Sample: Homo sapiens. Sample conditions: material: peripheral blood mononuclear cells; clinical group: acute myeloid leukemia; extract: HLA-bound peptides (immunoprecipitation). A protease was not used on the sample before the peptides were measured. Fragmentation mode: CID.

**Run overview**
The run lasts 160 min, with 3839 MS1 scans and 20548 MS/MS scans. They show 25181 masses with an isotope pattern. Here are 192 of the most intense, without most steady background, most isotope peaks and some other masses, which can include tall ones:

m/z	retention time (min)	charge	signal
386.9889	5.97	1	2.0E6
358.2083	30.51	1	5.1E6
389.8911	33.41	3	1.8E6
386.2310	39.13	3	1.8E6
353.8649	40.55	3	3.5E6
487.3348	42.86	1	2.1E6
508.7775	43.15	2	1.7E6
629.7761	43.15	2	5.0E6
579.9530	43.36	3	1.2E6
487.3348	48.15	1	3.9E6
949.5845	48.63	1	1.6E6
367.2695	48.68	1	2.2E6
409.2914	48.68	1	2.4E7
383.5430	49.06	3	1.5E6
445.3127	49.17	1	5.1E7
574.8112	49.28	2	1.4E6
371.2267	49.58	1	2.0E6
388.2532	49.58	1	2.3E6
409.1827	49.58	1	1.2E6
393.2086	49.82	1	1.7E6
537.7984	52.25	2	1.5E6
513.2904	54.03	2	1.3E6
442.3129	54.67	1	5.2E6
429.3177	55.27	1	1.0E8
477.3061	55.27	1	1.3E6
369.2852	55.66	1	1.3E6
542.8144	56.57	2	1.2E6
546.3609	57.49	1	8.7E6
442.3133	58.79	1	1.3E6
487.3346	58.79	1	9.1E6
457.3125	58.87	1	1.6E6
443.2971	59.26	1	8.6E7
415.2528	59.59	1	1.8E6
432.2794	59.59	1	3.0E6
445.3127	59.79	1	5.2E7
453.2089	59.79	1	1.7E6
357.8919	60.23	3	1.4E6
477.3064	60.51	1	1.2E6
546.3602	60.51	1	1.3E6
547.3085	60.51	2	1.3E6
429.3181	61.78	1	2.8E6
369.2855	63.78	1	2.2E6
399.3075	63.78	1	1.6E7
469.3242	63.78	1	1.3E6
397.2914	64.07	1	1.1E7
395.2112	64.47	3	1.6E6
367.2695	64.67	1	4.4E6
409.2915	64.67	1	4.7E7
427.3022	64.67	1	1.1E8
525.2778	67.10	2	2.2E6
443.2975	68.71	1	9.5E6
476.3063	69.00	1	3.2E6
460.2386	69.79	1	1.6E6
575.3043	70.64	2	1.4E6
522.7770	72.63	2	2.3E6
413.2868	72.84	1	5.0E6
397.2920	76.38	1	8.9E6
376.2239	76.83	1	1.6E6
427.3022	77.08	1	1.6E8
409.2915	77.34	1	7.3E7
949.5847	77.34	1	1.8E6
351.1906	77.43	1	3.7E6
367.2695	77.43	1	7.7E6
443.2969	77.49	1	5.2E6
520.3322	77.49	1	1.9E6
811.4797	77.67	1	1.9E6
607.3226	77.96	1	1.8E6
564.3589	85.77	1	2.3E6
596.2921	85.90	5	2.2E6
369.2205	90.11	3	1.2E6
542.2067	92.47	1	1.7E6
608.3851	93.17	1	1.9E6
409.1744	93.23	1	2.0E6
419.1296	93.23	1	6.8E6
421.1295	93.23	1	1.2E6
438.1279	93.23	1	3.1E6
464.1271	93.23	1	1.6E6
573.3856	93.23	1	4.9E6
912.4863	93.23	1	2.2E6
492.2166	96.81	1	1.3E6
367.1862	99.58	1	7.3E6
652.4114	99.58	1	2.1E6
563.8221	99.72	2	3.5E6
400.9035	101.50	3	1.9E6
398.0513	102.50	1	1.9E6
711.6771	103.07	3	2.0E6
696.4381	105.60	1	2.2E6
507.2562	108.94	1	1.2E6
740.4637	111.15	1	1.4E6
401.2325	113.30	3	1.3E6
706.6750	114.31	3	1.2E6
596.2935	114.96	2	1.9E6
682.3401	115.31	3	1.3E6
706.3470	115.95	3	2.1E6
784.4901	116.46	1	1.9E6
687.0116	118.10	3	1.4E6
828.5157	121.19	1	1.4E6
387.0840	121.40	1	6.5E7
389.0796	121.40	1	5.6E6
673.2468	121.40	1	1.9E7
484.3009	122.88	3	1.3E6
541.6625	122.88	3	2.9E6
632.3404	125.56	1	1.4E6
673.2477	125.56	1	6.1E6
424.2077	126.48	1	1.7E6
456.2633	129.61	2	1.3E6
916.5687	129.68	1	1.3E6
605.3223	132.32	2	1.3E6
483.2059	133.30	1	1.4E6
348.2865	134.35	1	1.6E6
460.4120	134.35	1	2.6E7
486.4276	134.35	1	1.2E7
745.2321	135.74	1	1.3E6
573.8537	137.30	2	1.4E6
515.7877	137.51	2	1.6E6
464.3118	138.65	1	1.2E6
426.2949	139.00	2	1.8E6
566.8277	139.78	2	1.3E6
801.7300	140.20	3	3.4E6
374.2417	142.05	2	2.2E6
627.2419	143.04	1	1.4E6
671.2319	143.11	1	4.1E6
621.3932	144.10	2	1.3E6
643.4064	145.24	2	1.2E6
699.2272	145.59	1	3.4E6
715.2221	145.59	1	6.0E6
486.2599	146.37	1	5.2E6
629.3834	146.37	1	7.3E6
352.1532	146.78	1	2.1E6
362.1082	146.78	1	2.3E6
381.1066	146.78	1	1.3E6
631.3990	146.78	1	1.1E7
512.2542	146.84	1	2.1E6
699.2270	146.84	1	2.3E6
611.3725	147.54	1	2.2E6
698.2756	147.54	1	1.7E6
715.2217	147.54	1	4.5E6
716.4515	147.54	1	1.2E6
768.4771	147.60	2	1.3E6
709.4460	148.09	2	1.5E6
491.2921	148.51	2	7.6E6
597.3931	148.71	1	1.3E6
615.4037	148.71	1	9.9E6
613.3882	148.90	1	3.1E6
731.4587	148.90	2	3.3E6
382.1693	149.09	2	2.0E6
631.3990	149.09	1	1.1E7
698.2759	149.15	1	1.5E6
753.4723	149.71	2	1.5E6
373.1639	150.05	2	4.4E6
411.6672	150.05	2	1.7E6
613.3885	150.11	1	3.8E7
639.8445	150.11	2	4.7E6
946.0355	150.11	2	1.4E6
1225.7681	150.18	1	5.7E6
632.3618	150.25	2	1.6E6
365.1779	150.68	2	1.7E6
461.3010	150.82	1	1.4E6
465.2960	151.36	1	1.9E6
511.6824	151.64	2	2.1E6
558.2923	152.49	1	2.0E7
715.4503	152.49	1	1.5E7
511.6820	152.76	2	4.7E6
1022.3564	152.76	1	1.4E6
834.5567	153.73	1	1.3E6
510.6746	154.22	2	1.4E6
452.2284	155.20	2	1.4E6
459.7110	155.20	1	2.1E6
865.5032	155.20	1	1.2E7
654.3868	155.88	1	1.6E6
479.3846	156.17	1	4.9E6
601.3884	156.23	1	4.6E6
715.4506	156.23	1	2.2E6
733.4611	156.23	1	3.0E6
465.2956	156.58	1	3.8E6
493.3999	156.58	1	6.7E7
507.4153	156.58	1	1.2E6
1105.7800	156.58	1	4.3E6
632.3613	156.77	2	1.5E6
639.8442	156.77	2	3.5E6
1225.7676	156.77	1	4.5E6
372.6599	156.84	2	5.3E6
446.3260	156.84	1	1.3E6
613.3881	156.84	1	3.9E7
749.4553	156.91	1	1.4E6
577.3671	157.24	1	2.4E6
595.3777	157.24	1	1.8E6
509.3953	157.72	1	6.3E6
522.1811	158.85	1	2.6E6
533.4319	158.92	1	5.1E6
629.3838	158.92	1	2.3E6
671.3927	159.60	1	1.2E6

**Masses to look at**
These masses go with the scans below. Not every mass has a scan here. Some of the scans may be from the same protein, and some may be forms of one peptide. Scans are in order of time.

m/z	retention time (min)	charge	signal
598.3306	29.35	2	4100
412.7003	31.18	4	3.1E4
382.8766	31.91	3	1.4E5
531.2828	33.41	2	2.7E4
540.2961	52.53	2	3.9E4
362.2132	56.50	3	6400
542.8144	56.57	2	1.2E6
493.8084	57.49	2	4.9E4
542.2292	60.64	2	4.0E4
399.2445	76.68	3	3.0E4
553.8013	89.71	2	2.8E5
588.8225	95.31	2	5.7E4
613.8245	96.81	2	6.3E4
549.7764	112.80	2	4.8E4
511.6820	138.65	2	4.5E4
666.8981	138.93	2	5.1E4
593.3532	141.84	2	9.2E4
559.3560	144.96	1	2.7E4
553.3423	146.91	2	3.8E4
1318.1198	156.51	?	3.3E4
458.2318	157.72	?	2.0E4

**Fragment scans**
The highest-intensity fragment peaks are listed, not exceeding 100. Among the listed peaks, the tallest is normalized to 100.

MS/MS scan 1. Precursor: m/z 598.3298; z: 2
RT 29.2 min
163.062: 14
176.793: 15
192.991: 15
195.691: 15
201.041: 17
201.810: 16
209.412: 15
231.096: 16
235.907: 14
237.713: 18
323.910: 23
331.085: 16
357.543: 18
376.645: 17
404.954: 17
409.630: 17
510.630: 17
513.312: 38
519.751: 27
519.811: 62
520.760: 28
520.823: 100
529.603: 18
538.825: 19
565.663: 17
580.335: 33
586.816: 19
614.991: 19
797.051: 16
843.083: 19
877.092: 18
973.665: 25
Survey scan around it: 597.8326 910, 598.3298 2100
Proposed sequence: no peptide assigned

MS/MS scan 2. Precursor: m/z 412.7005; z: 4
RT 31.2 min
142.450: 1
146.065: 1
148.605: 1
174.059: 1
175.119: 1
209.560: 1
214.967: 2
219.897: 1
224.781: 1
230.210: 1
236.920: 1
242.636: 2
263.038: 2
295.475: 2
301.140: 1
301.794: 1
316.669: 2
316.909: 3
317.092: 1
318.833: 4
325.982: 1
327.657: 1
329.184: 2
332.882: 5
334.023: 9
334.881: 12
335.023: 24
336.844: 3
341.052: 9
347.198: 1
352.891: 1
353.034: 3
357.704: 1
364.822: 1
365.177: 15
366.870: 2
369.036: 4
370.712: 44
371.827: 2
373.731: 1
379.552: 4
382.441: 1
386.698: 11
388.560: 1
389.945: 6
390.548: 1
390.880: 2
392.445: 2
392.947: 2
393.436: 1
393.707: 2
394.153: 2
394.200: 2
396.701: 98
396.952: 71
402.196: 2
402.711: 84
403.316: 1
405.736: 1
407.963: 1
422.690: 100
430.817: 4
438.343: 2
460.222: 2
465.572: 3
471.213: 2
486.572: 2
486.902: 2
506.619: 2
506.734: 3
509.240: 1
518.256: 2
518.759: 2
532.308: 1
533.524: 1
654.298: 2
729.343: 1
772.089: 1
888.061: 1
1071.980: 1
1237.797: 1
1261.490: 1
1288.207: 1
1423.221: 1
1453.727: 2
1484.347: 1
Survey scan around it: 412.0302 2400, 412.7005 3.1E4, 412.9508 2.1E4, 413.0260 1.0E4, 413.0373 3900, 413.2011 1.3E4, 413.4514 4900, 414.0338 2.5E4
Proposed sequence: [Acetyl]-MQRRDDPAARM[Oxidation]SR (secure)
Peak annotations:
- 175.119: y1 +R
- 402.711: y7^2
- 460.222: y8^2 +D
- 174.059: b1 +[Acetyl]-M
- 729.343: b5
- 365.177: b5^2
- 422.690: b6^2 +D
- 471.213: b7^2 +P
- 506.734: b8^2 +A
- 370.712: y7-CH4SO^2
- 393.707: y7-H2O^2
- 394.200: y7-NH3^2
- 146.065: a1
- 396.701: precursor-CH4SO^4
- 396.952: precursor-CH4SO^4 13C

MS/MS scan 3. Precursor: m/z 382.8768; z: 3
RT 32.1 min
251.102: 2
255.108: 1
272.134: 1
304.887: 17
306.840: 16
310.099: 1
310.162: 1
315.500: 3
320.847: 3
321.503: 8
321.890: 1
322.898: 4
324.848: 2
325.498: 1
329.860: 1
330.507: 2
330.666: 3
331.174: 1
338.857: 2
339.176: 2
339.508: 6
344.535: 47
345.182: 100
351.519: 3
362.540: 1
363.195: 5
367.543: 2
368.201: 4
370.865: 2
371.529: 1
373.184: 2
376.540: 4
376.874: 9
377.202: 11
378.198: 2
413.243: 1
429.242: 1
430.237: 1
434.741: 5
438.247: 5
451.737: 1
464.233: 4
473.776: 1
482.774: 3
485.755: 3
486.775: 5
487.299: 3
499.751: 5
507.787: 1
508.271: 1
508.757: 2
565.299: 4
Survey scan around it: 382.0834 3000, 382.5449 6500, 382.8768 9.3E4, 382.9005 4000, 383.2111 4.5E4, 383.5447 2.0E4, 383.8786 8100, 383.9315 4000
Proposed sequence: DRTMRQRAL (secure)
Peak annotations:
- 487.299: y4
- 438.247: y7^2 +TMR
- 344.535: y8^3 +R
- 272.134: b2 +DR
- 373.184: b3 +T
- 330.666: b5^2 +MR
- 429.242: y7-H2O^2
- 507.787: y8-NH3^2
- 255.108: b2-NH3
- 464.233: b7-NH3^2
- 499.751: b8-NH3^2
- 376.874: precursor-H2O^3
- 377.202: precursor-NH3^3

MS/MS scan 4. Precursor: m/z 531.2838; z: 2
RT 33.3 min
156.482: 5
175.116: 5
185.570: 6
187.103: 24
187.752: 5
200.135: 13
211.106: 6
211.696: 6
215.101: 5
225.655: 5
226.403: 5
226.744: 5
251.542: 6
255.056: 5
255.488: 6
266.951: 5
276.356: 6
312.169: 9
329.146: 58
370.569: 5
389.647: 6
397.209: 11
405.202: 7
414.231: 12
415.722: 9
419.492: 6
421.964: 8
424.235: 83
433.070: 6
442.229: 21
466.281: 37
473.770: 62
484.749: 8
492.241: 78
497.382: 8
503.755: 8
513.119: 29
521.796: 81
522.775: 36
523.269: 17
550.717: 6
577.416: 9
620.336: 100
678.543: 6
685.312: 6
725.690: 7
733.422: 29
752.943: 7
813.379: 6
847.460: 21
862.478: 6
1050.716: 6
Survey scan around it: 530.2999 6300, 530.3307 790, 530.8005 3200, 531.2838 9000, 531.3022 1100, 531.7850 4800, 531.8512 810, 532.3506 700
Proposed sequence: DVNIKSTER (secure)
Peak annotations:
- 175.116: y1 +R
- 492.241: y4 +STE
- 620.336: y5 +K
- 733.422: y6 +I
- 847.460: y7 +N
- 424.235: y7^2
- 473.770: y8^2 +V
- 215.101: b2 +DV
- 329.146: b3 +N
- 442.229: b4 +I
- 415.722: y7-NH3^2
- 522.775: precursor-NH3^2

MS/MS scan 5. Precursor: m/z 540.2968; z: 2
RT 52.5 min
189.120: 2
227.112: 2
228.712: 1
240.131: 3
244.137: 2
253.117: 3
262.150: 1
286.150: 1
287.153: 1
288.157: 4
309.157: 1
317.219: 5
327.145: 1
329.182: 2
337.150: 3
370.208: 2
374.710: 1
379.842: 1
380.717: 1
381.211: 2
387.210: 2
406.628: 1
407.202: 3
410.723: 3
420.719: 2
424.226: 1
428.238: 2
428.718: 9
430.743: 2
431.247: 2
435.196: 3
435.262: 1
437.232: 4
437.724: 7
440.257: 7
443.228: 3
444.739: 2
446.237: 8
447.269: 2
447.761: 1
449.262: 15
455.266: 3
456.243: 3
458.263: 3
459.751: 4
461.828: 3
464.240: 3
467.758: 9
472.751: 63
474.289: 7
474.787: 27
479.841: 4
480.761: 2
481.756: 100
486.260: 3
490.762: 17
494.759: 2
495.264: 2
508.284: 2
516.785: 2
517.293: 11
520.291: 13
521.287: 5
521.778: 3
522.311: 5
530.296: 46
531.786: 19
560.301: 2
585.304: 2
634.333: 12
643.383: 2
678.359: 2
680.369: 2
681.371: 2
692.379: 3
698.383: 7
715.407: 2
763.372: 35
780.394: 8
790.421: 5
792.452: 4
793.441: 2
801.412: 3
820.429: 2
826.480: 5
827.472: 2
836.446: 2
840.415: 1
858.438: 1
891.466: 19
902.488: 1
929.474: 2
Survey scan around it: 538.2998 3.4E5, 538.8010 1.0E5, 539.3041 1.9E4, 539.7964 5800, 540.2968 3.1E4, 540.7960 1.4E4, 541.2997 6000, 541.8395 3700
Proposed sequence: SRYLNEKAV (secure)
Peak annotations:
- 189.120: y2 +AV
- 317.219: y3 +K
- 560.301: y5 +NE
- 836.446: y7 +YL
- 244.137: b2 +SR
- 407.202: b3 +Y
- 520.291: b4 +L
- 634.333: b5 +N
- 763.372: b6 +E
- 891.466: b7 +K
- 446.237: b7^2
- 481.756: b8^2 +A
- 227.112: b2-NH3
- 309.157: b5-NH3^2
- 437.232: b7-H2O^2
- 437.724: b7-NH3^2
- 472.751: b8-H2O^2
- 531.786: precursor-NH3^2
- 329.182: int(EKA)

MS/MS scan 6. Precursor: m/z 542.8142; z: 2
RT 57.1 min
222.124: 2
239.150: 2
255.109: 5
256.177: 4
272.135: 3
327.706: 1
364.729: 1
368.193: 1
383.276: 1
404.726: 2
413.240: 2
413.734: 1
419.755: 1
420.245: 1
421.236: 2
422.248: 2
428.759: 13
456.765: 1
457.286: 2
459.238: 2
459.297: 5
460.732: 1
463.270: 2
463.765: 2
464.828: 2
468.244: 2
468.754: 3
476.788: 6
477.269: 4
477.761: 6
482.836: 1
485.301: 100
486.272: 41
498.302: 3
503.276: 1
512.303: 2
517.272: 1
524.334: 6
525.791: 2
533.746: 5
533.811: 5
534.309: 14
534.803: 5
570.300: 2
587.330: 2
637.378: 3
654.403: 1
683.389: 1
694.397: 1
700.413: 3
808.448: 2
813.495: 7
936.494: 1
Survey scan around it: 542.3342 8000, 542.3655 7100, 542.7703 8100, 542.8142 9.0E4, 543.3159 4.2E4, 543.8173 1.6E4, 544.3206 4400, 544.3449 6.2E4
Proposed sequence: DRIIRGNQL (secure)
Peak annotations:
- 587.330: y5
- 700.413: y6 +I
- 813.495: y7 +I
- 485.301: y8^2 +R
- 272.135: b2 +DR
- 498.302: b4 +II
- 654.403: b5 +R
- 327.706: b5^2
- 413.240: b7^2 +GN
- 477.269: b8^2 +Q
- 570.300: y5-NH3
- 683.389: y6-NH3
- 476.788: y8-NH3^2
- 255.109: b2-NH3
- 368.193: b3-NH3
- 637.378: b5-NH3
- 694.397: b6-NH3
- 808.448: b7-NH3
- 404.726: b7-NH3^2
- 936.494: b8-NH3
- 468.754: b8-NH3^2
- 533.811: precursor-H2O^2
- 534.309: precursor-NH3^2
- 383.276: int(RII)

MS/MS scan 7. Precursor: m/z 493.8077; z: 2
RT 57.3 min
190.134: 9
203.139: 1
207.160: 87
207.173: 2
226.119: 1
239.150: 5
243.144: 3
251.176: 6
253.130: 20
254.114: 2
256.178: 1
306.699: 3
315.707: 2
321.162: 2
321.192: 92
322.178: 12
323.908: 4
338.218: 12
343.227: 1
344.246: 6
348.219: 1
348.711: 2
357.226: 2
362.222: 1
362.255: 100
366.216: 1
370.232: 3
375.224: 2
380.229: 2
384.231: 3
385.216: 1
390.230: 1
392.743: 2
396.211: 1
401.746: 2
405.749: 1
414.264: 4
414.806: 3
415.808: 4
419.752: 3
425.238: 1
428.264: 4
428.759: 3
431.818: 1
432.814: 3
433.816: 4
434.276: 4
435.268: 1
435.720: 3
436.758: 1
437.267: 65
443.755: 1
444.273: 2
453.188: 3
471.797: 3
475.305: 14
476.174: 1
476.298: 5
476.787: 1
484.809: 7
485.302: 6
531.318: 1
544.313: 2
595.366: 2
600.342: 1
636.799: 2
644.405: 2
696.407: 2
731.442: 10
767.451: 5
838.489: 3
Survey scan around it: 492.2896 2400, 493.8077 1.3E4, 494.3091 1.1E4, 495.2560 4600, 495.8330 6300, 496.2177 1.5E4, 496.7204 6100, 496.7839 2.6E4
Proposed sequence: VRSLRTAAL (probable)
Peak annotations:
- 203.139: y2 +AL
- 375.224: y4 +TA
- 531.318: y5 +R
- 644.405: y6 +L
- 731.442: y7 +S
- 444.273: y8^2 +R
- 256.178: b2 +VR
- 306.699: b5^2 +SLR
- 357.226: b6^2 +T
- 392.743: b7^2 +A
- 428.264: b8^2 +A
- 435.268: y8-H2O^2
- 239.150: b2-NH3
- 595.366: b5-NH3
- 696.407: b6-NH3
- 348.219: b6-H2O^2
- 348.711: b6-NH3^2
- 767.451: b7-NH3
- 384.231: b7-NH3^2
- 838.489: b8-NH3
- 419.752: b8-NH3^2
- 484.809: precursor-H2O^2
- 485.302: precursor-NH3^2

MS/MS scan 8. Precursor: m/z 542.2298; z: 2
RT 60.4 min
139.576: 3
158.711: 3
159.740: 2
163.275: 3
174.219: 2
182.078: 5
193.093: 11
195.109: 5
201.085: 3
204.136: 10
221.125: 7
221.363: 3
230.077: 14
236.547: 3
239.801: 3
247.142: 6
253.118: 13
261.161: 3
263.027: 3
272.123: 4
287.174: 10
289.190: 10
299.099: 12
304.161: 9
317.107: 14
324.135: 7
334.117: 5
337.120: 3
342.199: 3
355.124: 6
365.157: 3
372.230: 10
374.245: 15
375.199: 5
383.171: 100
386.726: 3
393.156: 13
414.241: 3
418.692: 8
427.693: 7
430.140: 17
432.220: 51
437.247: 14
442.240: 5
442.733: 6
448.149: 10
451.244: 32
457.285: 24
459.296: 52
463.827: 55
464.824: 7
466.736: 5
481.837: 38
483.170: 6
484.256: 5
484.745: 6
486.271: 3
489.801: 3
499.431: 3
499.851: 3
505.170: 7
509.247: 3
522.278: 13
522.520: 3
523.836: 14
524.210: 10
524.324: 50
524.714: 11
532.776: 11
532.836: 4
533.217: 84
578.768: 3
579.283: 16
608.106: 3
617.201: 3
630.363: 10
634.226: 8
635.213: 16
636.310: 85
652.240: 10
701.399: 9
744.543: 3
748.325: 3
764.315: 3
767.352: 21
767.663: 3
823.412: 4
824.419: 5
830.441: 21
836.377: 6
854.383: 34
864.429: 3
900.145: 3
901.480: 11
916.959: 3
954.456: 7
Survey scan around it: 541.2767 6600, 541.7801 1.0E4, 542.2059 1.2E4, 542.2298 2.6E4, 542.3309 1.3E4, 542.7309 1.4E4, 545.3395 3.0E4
Proposed sequence: DNSMGFGAER (secure)
Peak annotations:
- 304.161: y2 +ER
- 375.199: y3 +A
- 432.220: y4 +G
- 579.283: y5 +F
- 636.310: y6 +G
- 767.352: y7 +M
- 854.383: y8 +S
- 427.693: y8^2
- 230.077: b2 +DN
- 317.107: b3 +S
- 448.149: b4 +M
- 505.170: b5 +G
- 652.240: b6 +F
- 836.377: y8-H2O
- 418.692: y8-H2O^2
- 299.099: b3-H2O
- 430.140: b4-H2O
- 634.226: b6-H2O
- 635.213: b6-NH3
- 393.156: int(MGFG)
Probably mixed in: KMKEIAEAY (2+, m/z 541.78): y2 253.118, b5 630.363, b6 701.399, b7 830.441, b8 901.480, y8 954.456

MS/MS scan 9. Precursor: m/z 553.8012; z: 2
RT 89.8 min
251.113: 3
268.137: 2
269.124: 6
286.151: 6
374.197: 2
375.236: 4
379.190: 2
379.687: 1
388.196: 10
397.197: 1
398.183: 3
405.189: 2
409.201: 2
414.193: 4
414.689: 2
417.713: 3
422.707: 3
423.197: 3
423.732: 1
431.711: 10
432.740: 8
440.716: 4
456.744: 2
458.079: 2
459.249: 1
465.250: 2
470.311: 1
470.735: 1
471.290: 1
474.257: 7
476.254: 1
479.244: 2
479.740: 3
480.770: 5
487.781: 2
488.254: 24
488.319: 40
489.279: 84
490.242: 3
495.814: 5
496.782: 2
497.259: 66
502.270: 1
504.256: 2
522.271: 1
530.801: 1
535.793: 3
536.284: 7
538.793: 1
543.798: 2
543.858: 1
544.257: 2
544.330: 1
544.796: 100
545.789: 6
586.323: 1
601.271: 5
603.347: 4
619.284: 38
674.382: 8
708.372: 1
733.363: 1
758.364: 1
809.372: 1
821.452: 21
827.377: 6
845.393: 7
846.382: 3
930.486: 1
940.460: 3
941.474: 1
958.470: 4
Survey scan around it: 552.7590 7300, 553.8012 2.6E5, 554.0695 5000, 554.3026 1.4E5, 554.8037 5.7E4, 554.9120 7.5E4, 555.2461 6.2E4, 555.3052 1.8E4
Proposed sequence: ERFADRSLL (probable)
Peak annotations:
- 488.319: y4
- 603.347: y5 +D
- 674.382: y6 +A
- 821.452: y7 +F
- 489.279: y8^2 +R
- 286.151: b2 +ER
- 504.256: b4 +FA
- 619.284: b5 +D
- 388.196: b6^2 +R
- 431.711: b7^2 +S
- 488.254: b8^2 +L
- 470.311: y4-H2O
- 471.290: y4-NH3
- 586.323: y5-NH3
- 480.770: y8-NH3^2
- 268.137: b2-H2O
- 269.124: b2-NH3
- 601.271: b5-H2O
- 758.364: b6-NH3
- 379.190: b6-H2O^2
- 379.687: b6-NH3^2
- 845.393: b7-NH3
- 422.707: b7-H2O^2
- 423.197: b7-NH3^2
- 958.470: b8-NH3
- 479.244: b8-H2O^2
- 479.740: b8-NH3^2
- 544.796: precursor-H2O^2
- 490.242: int(RFAD)

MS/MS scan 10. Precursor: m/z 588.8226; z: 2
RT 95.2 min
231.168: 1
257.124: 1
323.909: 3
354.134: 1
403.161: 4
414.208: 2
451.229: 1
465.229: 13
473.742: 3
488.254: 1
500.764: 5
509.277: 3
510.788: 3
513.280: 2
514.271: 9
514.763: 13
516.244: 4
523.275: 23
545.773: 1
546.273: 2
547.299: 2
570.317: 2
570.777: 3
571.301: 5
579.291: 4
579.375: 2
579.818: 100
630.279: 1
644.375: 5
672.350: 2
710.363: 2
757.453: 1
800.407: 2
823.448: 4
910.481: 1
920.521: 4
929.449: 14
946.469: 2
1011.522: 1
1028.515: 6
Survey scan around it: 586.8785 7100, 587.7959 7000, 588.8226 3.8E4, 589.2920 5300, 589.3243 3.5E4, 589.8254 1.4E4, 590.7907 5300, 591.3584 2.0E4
Proposed sequence: QQYLRQEVL (secure)
Peak annotations:
- 231.168: y2 +VL
- 644.375: y5 +RQE
- 757.453: y6 +L
- 920.521: y7 +Y
- 257.124: b2 +QQ
- 946.469: b7
- 473.742: b7^2
- 523.275: b8^2 +V
- 403.161: b3-NH3
- 516.244: b4-NH3
- 672.350: b5-NH3
- 800.407: b6-NH3
- 929.449: b7-NH3
- 465.229: b7-NH3^2
- 1028.515: b8-NH3
- 514.271: b8-H2O^2
- 514.763: b8-NH3^2
- 579.818: precursor-H2O^2
- 414.208: int(RQE)
- 513.280: int(RQEV)

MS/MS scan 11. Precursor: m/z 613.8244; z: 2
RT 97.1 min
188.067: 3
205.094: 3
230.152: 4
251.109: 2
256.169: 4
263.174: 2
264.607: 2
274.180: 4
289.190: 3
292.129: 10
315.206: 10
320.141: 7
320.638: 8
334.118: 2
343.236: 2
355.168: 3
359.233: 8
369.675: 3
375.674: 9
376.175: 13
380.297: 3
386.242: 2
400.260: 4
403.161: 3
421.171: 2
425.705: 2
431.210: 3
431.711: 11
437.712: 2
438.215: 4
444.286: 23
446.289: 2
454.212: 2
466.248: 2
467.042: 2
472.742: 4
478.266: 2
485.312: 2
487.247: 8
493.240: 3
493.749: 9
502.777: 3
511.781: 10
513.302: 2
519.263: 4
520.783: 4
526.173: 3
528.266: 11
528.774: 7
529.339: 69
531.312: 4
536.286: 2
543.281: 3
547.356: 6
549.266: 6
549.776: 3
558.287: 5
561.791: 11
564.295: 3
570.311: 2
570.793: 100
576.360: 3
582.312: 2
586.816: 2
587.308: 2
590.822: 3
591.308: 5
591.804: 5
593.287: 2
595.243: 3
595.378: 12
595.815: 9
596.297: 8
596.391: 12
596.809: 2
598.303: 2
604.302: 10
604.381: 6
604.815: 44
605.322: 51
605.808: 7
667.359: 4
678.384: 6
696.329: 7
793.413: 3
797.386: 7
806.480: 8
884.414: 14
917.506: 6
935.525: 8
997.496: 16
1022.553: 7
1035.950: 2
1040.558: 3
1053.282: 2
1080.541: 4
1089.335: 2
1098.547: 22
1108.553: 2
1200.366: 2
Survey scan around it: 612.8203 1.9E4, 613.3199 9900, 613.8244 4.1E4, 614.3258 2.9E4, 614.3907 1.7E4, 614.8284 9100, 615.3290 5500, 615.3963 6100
Proposed sequence: KTLSTFKESW (secure)
Peak annotations:
- 205.094: y1 +W
- 292.129: y2 +S
- 421.171: y3 +E
- 549.266: y4 +K
- 696.329: y5 +F
- 797.386: y6 +T
- 884.414: y7 +S
- 997.496: y8 +L
- 1098.547: y9 +T
- 549.776: y9^2
- 230.152: b2 +KT
- 343.236: b3 +L
- 531.312: b5 +ST
- 678.384: b6 +F
- 806.480: b7 +K
- 935.525: b8 +E
- 1022.553: b9 +S
- 511.781: b9^2
- 403.161: y3-H2O
- 1080.541: y9-H2O
- 513.302: b5-H2O
- 917.506: b8-H2O
- 502.777: b9-H2O^2
- 604.815: precursor-H2O^2
- 605.322: precursor-NH3^2

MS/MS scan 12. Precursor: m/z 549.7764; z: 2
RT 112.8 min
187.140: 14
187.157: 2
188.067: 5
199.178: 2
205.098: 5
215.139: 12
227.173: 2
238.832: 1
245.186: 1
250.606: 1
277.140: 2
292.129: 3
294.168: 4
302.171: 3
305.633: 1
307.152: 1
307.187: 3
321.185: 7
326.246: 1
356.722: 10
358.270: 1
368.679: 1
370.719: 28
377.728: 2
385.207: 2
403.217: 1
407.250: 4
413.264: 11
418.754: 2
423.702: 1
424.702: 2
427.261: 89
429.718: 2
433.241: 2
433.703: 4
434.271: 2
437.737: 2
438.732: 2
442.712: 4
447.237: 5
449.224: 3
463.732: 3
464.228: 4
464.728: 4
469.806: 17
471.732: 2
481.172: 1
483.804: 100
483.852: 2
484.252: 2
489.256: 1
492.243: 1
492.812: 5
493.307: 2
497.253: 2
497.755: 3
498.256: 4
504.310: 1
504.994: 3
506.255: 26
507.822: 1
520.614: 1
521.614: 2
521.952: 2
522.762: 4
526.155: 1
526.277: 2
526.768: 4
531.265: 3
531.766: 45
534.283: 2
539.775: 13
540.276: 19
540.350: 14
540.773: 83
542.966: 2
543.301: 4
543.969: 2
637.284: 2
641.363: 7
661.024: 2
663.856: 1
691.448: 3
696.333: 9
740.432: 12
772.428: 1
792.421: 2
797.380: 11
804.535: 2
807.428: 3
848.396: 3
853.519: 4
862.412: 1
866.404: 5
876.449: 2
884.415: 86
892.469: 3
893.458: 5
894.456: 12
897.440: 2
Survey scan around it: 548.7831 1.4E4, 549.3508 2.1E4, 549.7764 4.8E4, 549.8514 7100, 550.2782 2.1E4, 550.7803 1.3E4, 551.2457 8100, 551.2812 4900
Against scan 11, this peptide measures about 128.10 Da lighter. Recurring here: that scan's y1, y2, y5, y6 and y7. Shifted by that mass: that scan's b3 to 215.139 (b2 here), b5 to 403.217 (b4 here), b8 to 807.428 (b7 here), b9 to 894.456 (b8 here).
Proposed sequence: TLSTFKESW (secure)
Peak annotations:
- 205.098: y1 +W
- 292.129: y2 +S
- 696.333: y5 +FKE
- 797.380: y6 +T
- 884.415: y7 +S
- 442.712: y7^2
- 215.139: b2 +TL
- 302.171: b3 +S
- 403.217: b4 +T
- 807.428: b7 +FKE
- 894.456: b8 +S
- 866.404: y7-H2O
- 433.703: y7-H2O^2
- 385.207: b4-H2O
- 876.449: b8-H2O
- 438.732: b8-H2O^2
- 540.773: precursor-H2O^2
- 492.243: int(FKES)

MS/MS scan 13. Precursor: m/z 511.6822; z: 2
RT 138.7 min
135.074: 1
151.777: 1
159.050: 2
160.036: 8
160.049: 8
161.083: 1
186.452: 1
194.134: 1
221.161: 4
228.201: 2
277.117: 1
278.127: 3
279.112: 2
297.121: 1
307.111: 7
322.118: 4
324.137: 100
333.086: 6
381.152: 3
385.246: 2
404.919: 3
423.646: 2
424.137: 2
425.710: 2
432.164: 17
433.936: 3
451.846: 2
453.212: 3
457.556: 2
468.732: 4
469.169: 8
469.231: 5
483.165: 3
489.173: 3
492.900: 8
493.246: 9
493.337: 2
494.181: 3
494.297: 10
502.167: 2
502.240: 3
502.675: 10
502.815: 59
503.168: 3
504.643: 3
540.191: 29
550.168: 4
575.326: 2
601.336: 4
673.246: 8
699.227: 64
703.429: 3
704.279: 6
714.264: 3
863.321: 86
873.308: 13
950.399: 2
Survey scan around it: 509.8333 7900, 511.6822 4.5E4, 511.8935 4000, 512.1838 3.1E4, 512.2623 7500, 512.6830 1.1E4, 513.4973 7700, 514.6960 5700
Proposed sequence: unknown

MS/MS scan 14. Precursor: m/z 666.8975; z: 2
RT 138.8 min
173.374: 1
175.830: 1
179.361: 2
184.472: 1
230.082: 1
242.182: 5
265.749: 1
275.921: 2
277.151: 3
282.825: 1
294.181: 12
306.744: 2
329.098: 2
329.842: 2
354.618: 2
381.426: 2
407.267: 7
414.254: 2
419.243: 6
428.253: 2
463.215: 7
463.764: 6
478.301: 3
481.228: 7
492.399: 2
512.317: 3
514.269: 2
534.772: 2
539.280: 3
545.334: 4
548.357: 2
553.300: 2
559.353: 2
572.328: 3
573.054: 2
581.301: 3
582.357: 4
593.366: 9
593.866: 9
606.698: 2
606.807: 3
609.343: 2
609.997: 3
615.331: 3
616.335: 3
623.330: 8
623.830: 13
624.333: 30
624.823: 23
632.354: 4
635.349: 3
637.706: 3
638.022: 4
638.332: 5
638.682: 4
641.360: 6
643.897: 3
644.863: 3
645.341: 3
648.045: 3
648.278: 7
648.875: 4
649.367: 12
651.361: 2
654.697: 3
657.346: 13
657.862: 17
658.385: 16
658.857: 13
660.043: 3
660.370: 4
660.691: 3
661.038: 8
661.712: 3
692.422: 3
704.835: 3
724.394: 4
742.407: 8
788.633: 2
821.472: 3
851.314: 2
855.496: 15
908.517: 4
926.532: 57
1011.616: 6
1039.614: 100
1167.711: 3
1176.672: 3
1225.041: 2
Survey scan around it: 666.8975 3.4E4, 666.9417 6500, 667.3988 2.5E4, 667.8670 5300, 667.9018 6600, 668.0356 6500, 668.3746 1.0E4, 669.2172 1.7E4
Proposed sequence: RIIEETLALKF (secure)
Peak annotations:
- 294.181: y2 +KF
- 407.267: y3 +L
- 478.301: y4 +A
- 692.422: y6 +TL
- 821.472: y7 +E
- 1176.672: y10 +IIE
- 512.317: b4
- 641.360: b5 +E
- 742.407: b6 +T
- 855.496: b7 +L
- 428.253: b7^2
- 926.532: b8 +A
- 463.764: b8^2
- 1039.614: b9 +L
- 1167.711: b10 +K
- 277.151: y2-NH3
- 624.333: b5-NH3
- 724.394: b6-H2O
- 419.243: b7-H2O^2
- 908.517: b8-H2O
- 1011.616: a9
- 658.385: precursor-NH3^2

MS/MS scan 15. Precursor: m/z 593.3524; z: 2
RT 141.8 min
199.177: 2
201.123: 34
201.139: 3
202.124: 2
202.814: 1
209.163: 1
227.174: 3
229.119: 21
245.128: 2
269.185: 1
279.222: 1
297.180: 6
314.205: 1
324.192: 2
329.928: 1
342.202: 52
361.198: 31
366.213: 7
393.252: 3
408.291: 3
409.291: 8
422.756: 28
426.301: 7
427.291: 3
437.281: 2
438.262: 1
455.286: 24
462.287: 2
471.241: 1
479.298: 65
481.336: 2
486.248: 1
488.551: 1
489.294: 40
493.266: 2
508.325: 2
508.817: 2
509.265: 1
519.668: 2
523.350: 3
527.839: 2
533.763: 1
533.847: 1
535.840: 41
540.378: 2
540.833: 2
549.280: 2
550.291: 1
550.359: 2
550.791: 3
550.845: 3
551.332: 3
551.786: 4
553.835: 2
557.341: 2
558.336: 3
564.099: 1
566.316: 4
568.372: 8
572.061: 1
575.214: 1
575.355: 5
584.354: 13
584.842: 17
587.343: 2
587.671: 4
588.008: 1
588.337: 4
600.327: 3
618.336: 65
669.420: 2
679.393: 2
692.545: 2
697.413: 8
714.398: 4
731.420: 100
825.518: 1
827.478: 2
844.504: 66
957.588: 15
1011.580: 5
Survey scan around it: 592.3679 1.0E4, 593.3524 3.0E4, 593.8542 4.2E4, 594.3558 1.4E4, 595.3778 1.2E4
Proposed sequence: DILILRQIMA (probable) or EVLLLARRTD (outside chance)
More than one peptide fits the precursor and some of the fragments.
Peak annotations for the leading candidate:
- 618.336: y5
- 731.420: y6 +L
- 366.213: y6^2
- 844.504: y7 +I
- 422.756: y7^2
- 957.588: y8 +L
- 479.298: y8^2
- 535.840: y9^2 +I
- 229.119: b2 +DI
- 342.202: b3 +L
- 455.286: b4 +I
- 568.372: b5 +L
- 714.398: y6-NH3
- 827.478: y7-NH3
- 324.192: b3-H2O
- 550.359: b5-H2O
- 201.123: a2
- 314.205: a3
- 427.291: a4
- 540.378: a5
- 584.354: precursor-H2O^2
- 584.842: precursor-NH3^2
- 227.174: int(IL)

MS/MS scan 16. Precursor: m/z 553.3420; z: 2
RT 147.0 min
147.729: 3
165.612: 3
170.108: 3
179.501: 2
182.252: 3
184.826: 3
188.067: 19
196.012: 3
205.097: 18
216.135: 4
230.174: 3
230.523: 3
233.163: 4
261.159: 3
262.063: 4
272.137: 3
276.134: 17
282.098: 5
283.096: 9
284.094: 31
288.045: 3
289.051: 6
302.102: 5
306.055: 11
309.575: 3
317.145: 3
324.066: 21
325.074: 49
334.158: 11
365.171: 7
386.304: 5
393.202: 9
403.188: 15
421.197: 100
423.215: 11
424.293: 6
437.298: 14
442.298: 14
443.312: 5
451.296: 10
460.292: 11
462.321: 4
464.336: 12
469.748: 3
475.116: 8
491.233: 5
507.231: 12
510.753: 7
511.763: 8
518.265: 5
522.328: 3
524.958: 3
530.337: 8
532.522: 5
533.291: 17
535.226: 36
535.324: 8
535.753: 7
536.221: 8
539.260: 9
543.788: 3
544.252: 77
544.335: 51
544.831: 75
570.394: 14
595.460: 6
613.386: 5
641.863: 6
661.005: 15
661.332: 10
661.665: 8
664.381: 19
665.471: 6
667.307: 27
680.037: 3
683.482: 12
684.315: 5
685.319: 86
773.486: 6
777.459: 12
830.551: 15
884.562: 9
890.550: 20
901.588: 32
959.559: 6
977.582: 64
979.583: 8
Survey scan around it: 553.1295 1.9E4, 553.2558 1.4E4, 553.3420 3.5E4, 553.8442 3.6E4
Proposed sequence: KSLLKIFAW (secure)
Peak annotations:
- 205.097: y1 +W
- 276.134: y2 +A
- 664.381: y5 +KIF
- 777.459: y6 +L
- 890.550: y7 +L
- 977.582: y8 +S
- 216.135: b2 +KS
- 442.298: b4 +LL
- 570.394: b5 +K
- 683.482: b6 +I
- 830.551: b7 +F
- 901.588: b8 +A
- 451.296: b8^2
- 424.293: b4-H2O
- 665.471: b6-H2O
- 884.562: b8-NH3
- 544.335: precursor-H2O^2
- 544.831: precursor-NH3^2
- 460.292: int(KIFA)

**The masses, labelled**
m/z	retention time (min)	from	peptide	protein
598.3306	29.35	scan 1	unassigned	-
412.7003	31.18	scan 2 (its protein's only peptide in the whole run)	[Acetyl]-MQRRDDPAARM[Oxidation]SR	KHDRBS1 (rests on one peptide)
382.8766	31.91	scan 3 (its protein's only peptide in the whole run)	DRTMRQRAL	PNP (rests on one peptide)
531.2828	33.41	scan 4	DVNIKSTER	SNAP29
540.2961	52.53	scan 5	SRYLNEKAV	PICALM
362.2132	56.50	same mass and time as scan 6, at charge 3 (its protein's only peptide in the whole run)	DRIIRGNQL	COPS4 (rests on one peptide)
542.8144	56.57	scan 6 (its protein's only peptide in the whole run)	DRIIRGNQL	COPS4 (rests on one peptide)
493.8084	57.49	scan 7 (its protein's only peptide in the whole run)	VRSLRTAAL	YIF1A (rests on one peptide)
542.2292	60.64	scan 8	DNSMGFGAER	CSDE1
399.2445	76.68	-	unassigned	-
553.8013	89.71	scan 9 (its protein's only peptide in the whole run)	ERFADRSLL	PPP1R12A (rests on one peptide)
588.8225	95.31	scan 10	QQYLRQEVL	SNAP29
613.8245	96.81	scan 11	KTLSTFKESW	TMEM35B
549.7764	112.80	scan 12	TLSTFKESW	TMEM35B
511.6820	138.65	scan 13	unassigned	-
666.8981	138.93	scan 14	RIIEETLALKF	ARPC2
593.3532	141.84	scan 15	DILILRQIMA	-
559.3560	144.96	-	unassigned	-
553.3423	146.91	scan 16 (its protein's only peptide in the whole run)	KSLLKIFAW	GPAT4 (rests on one peptide)
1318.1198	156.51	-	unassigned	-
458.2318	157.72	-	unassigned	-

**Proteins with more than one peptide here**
- Scans 4 and 10: 2 peptides of Synaptosomal-associated protein 29 (SNAP29, O95721). These scans cover residues 42-50 and 245-253 of its 258 residues.
- Scans 11 and 12: 2 peptides of Transmembrane protein 35B (TMEM35B, Q8NCS4). These scans cover residues 144-153 of its 154 residues.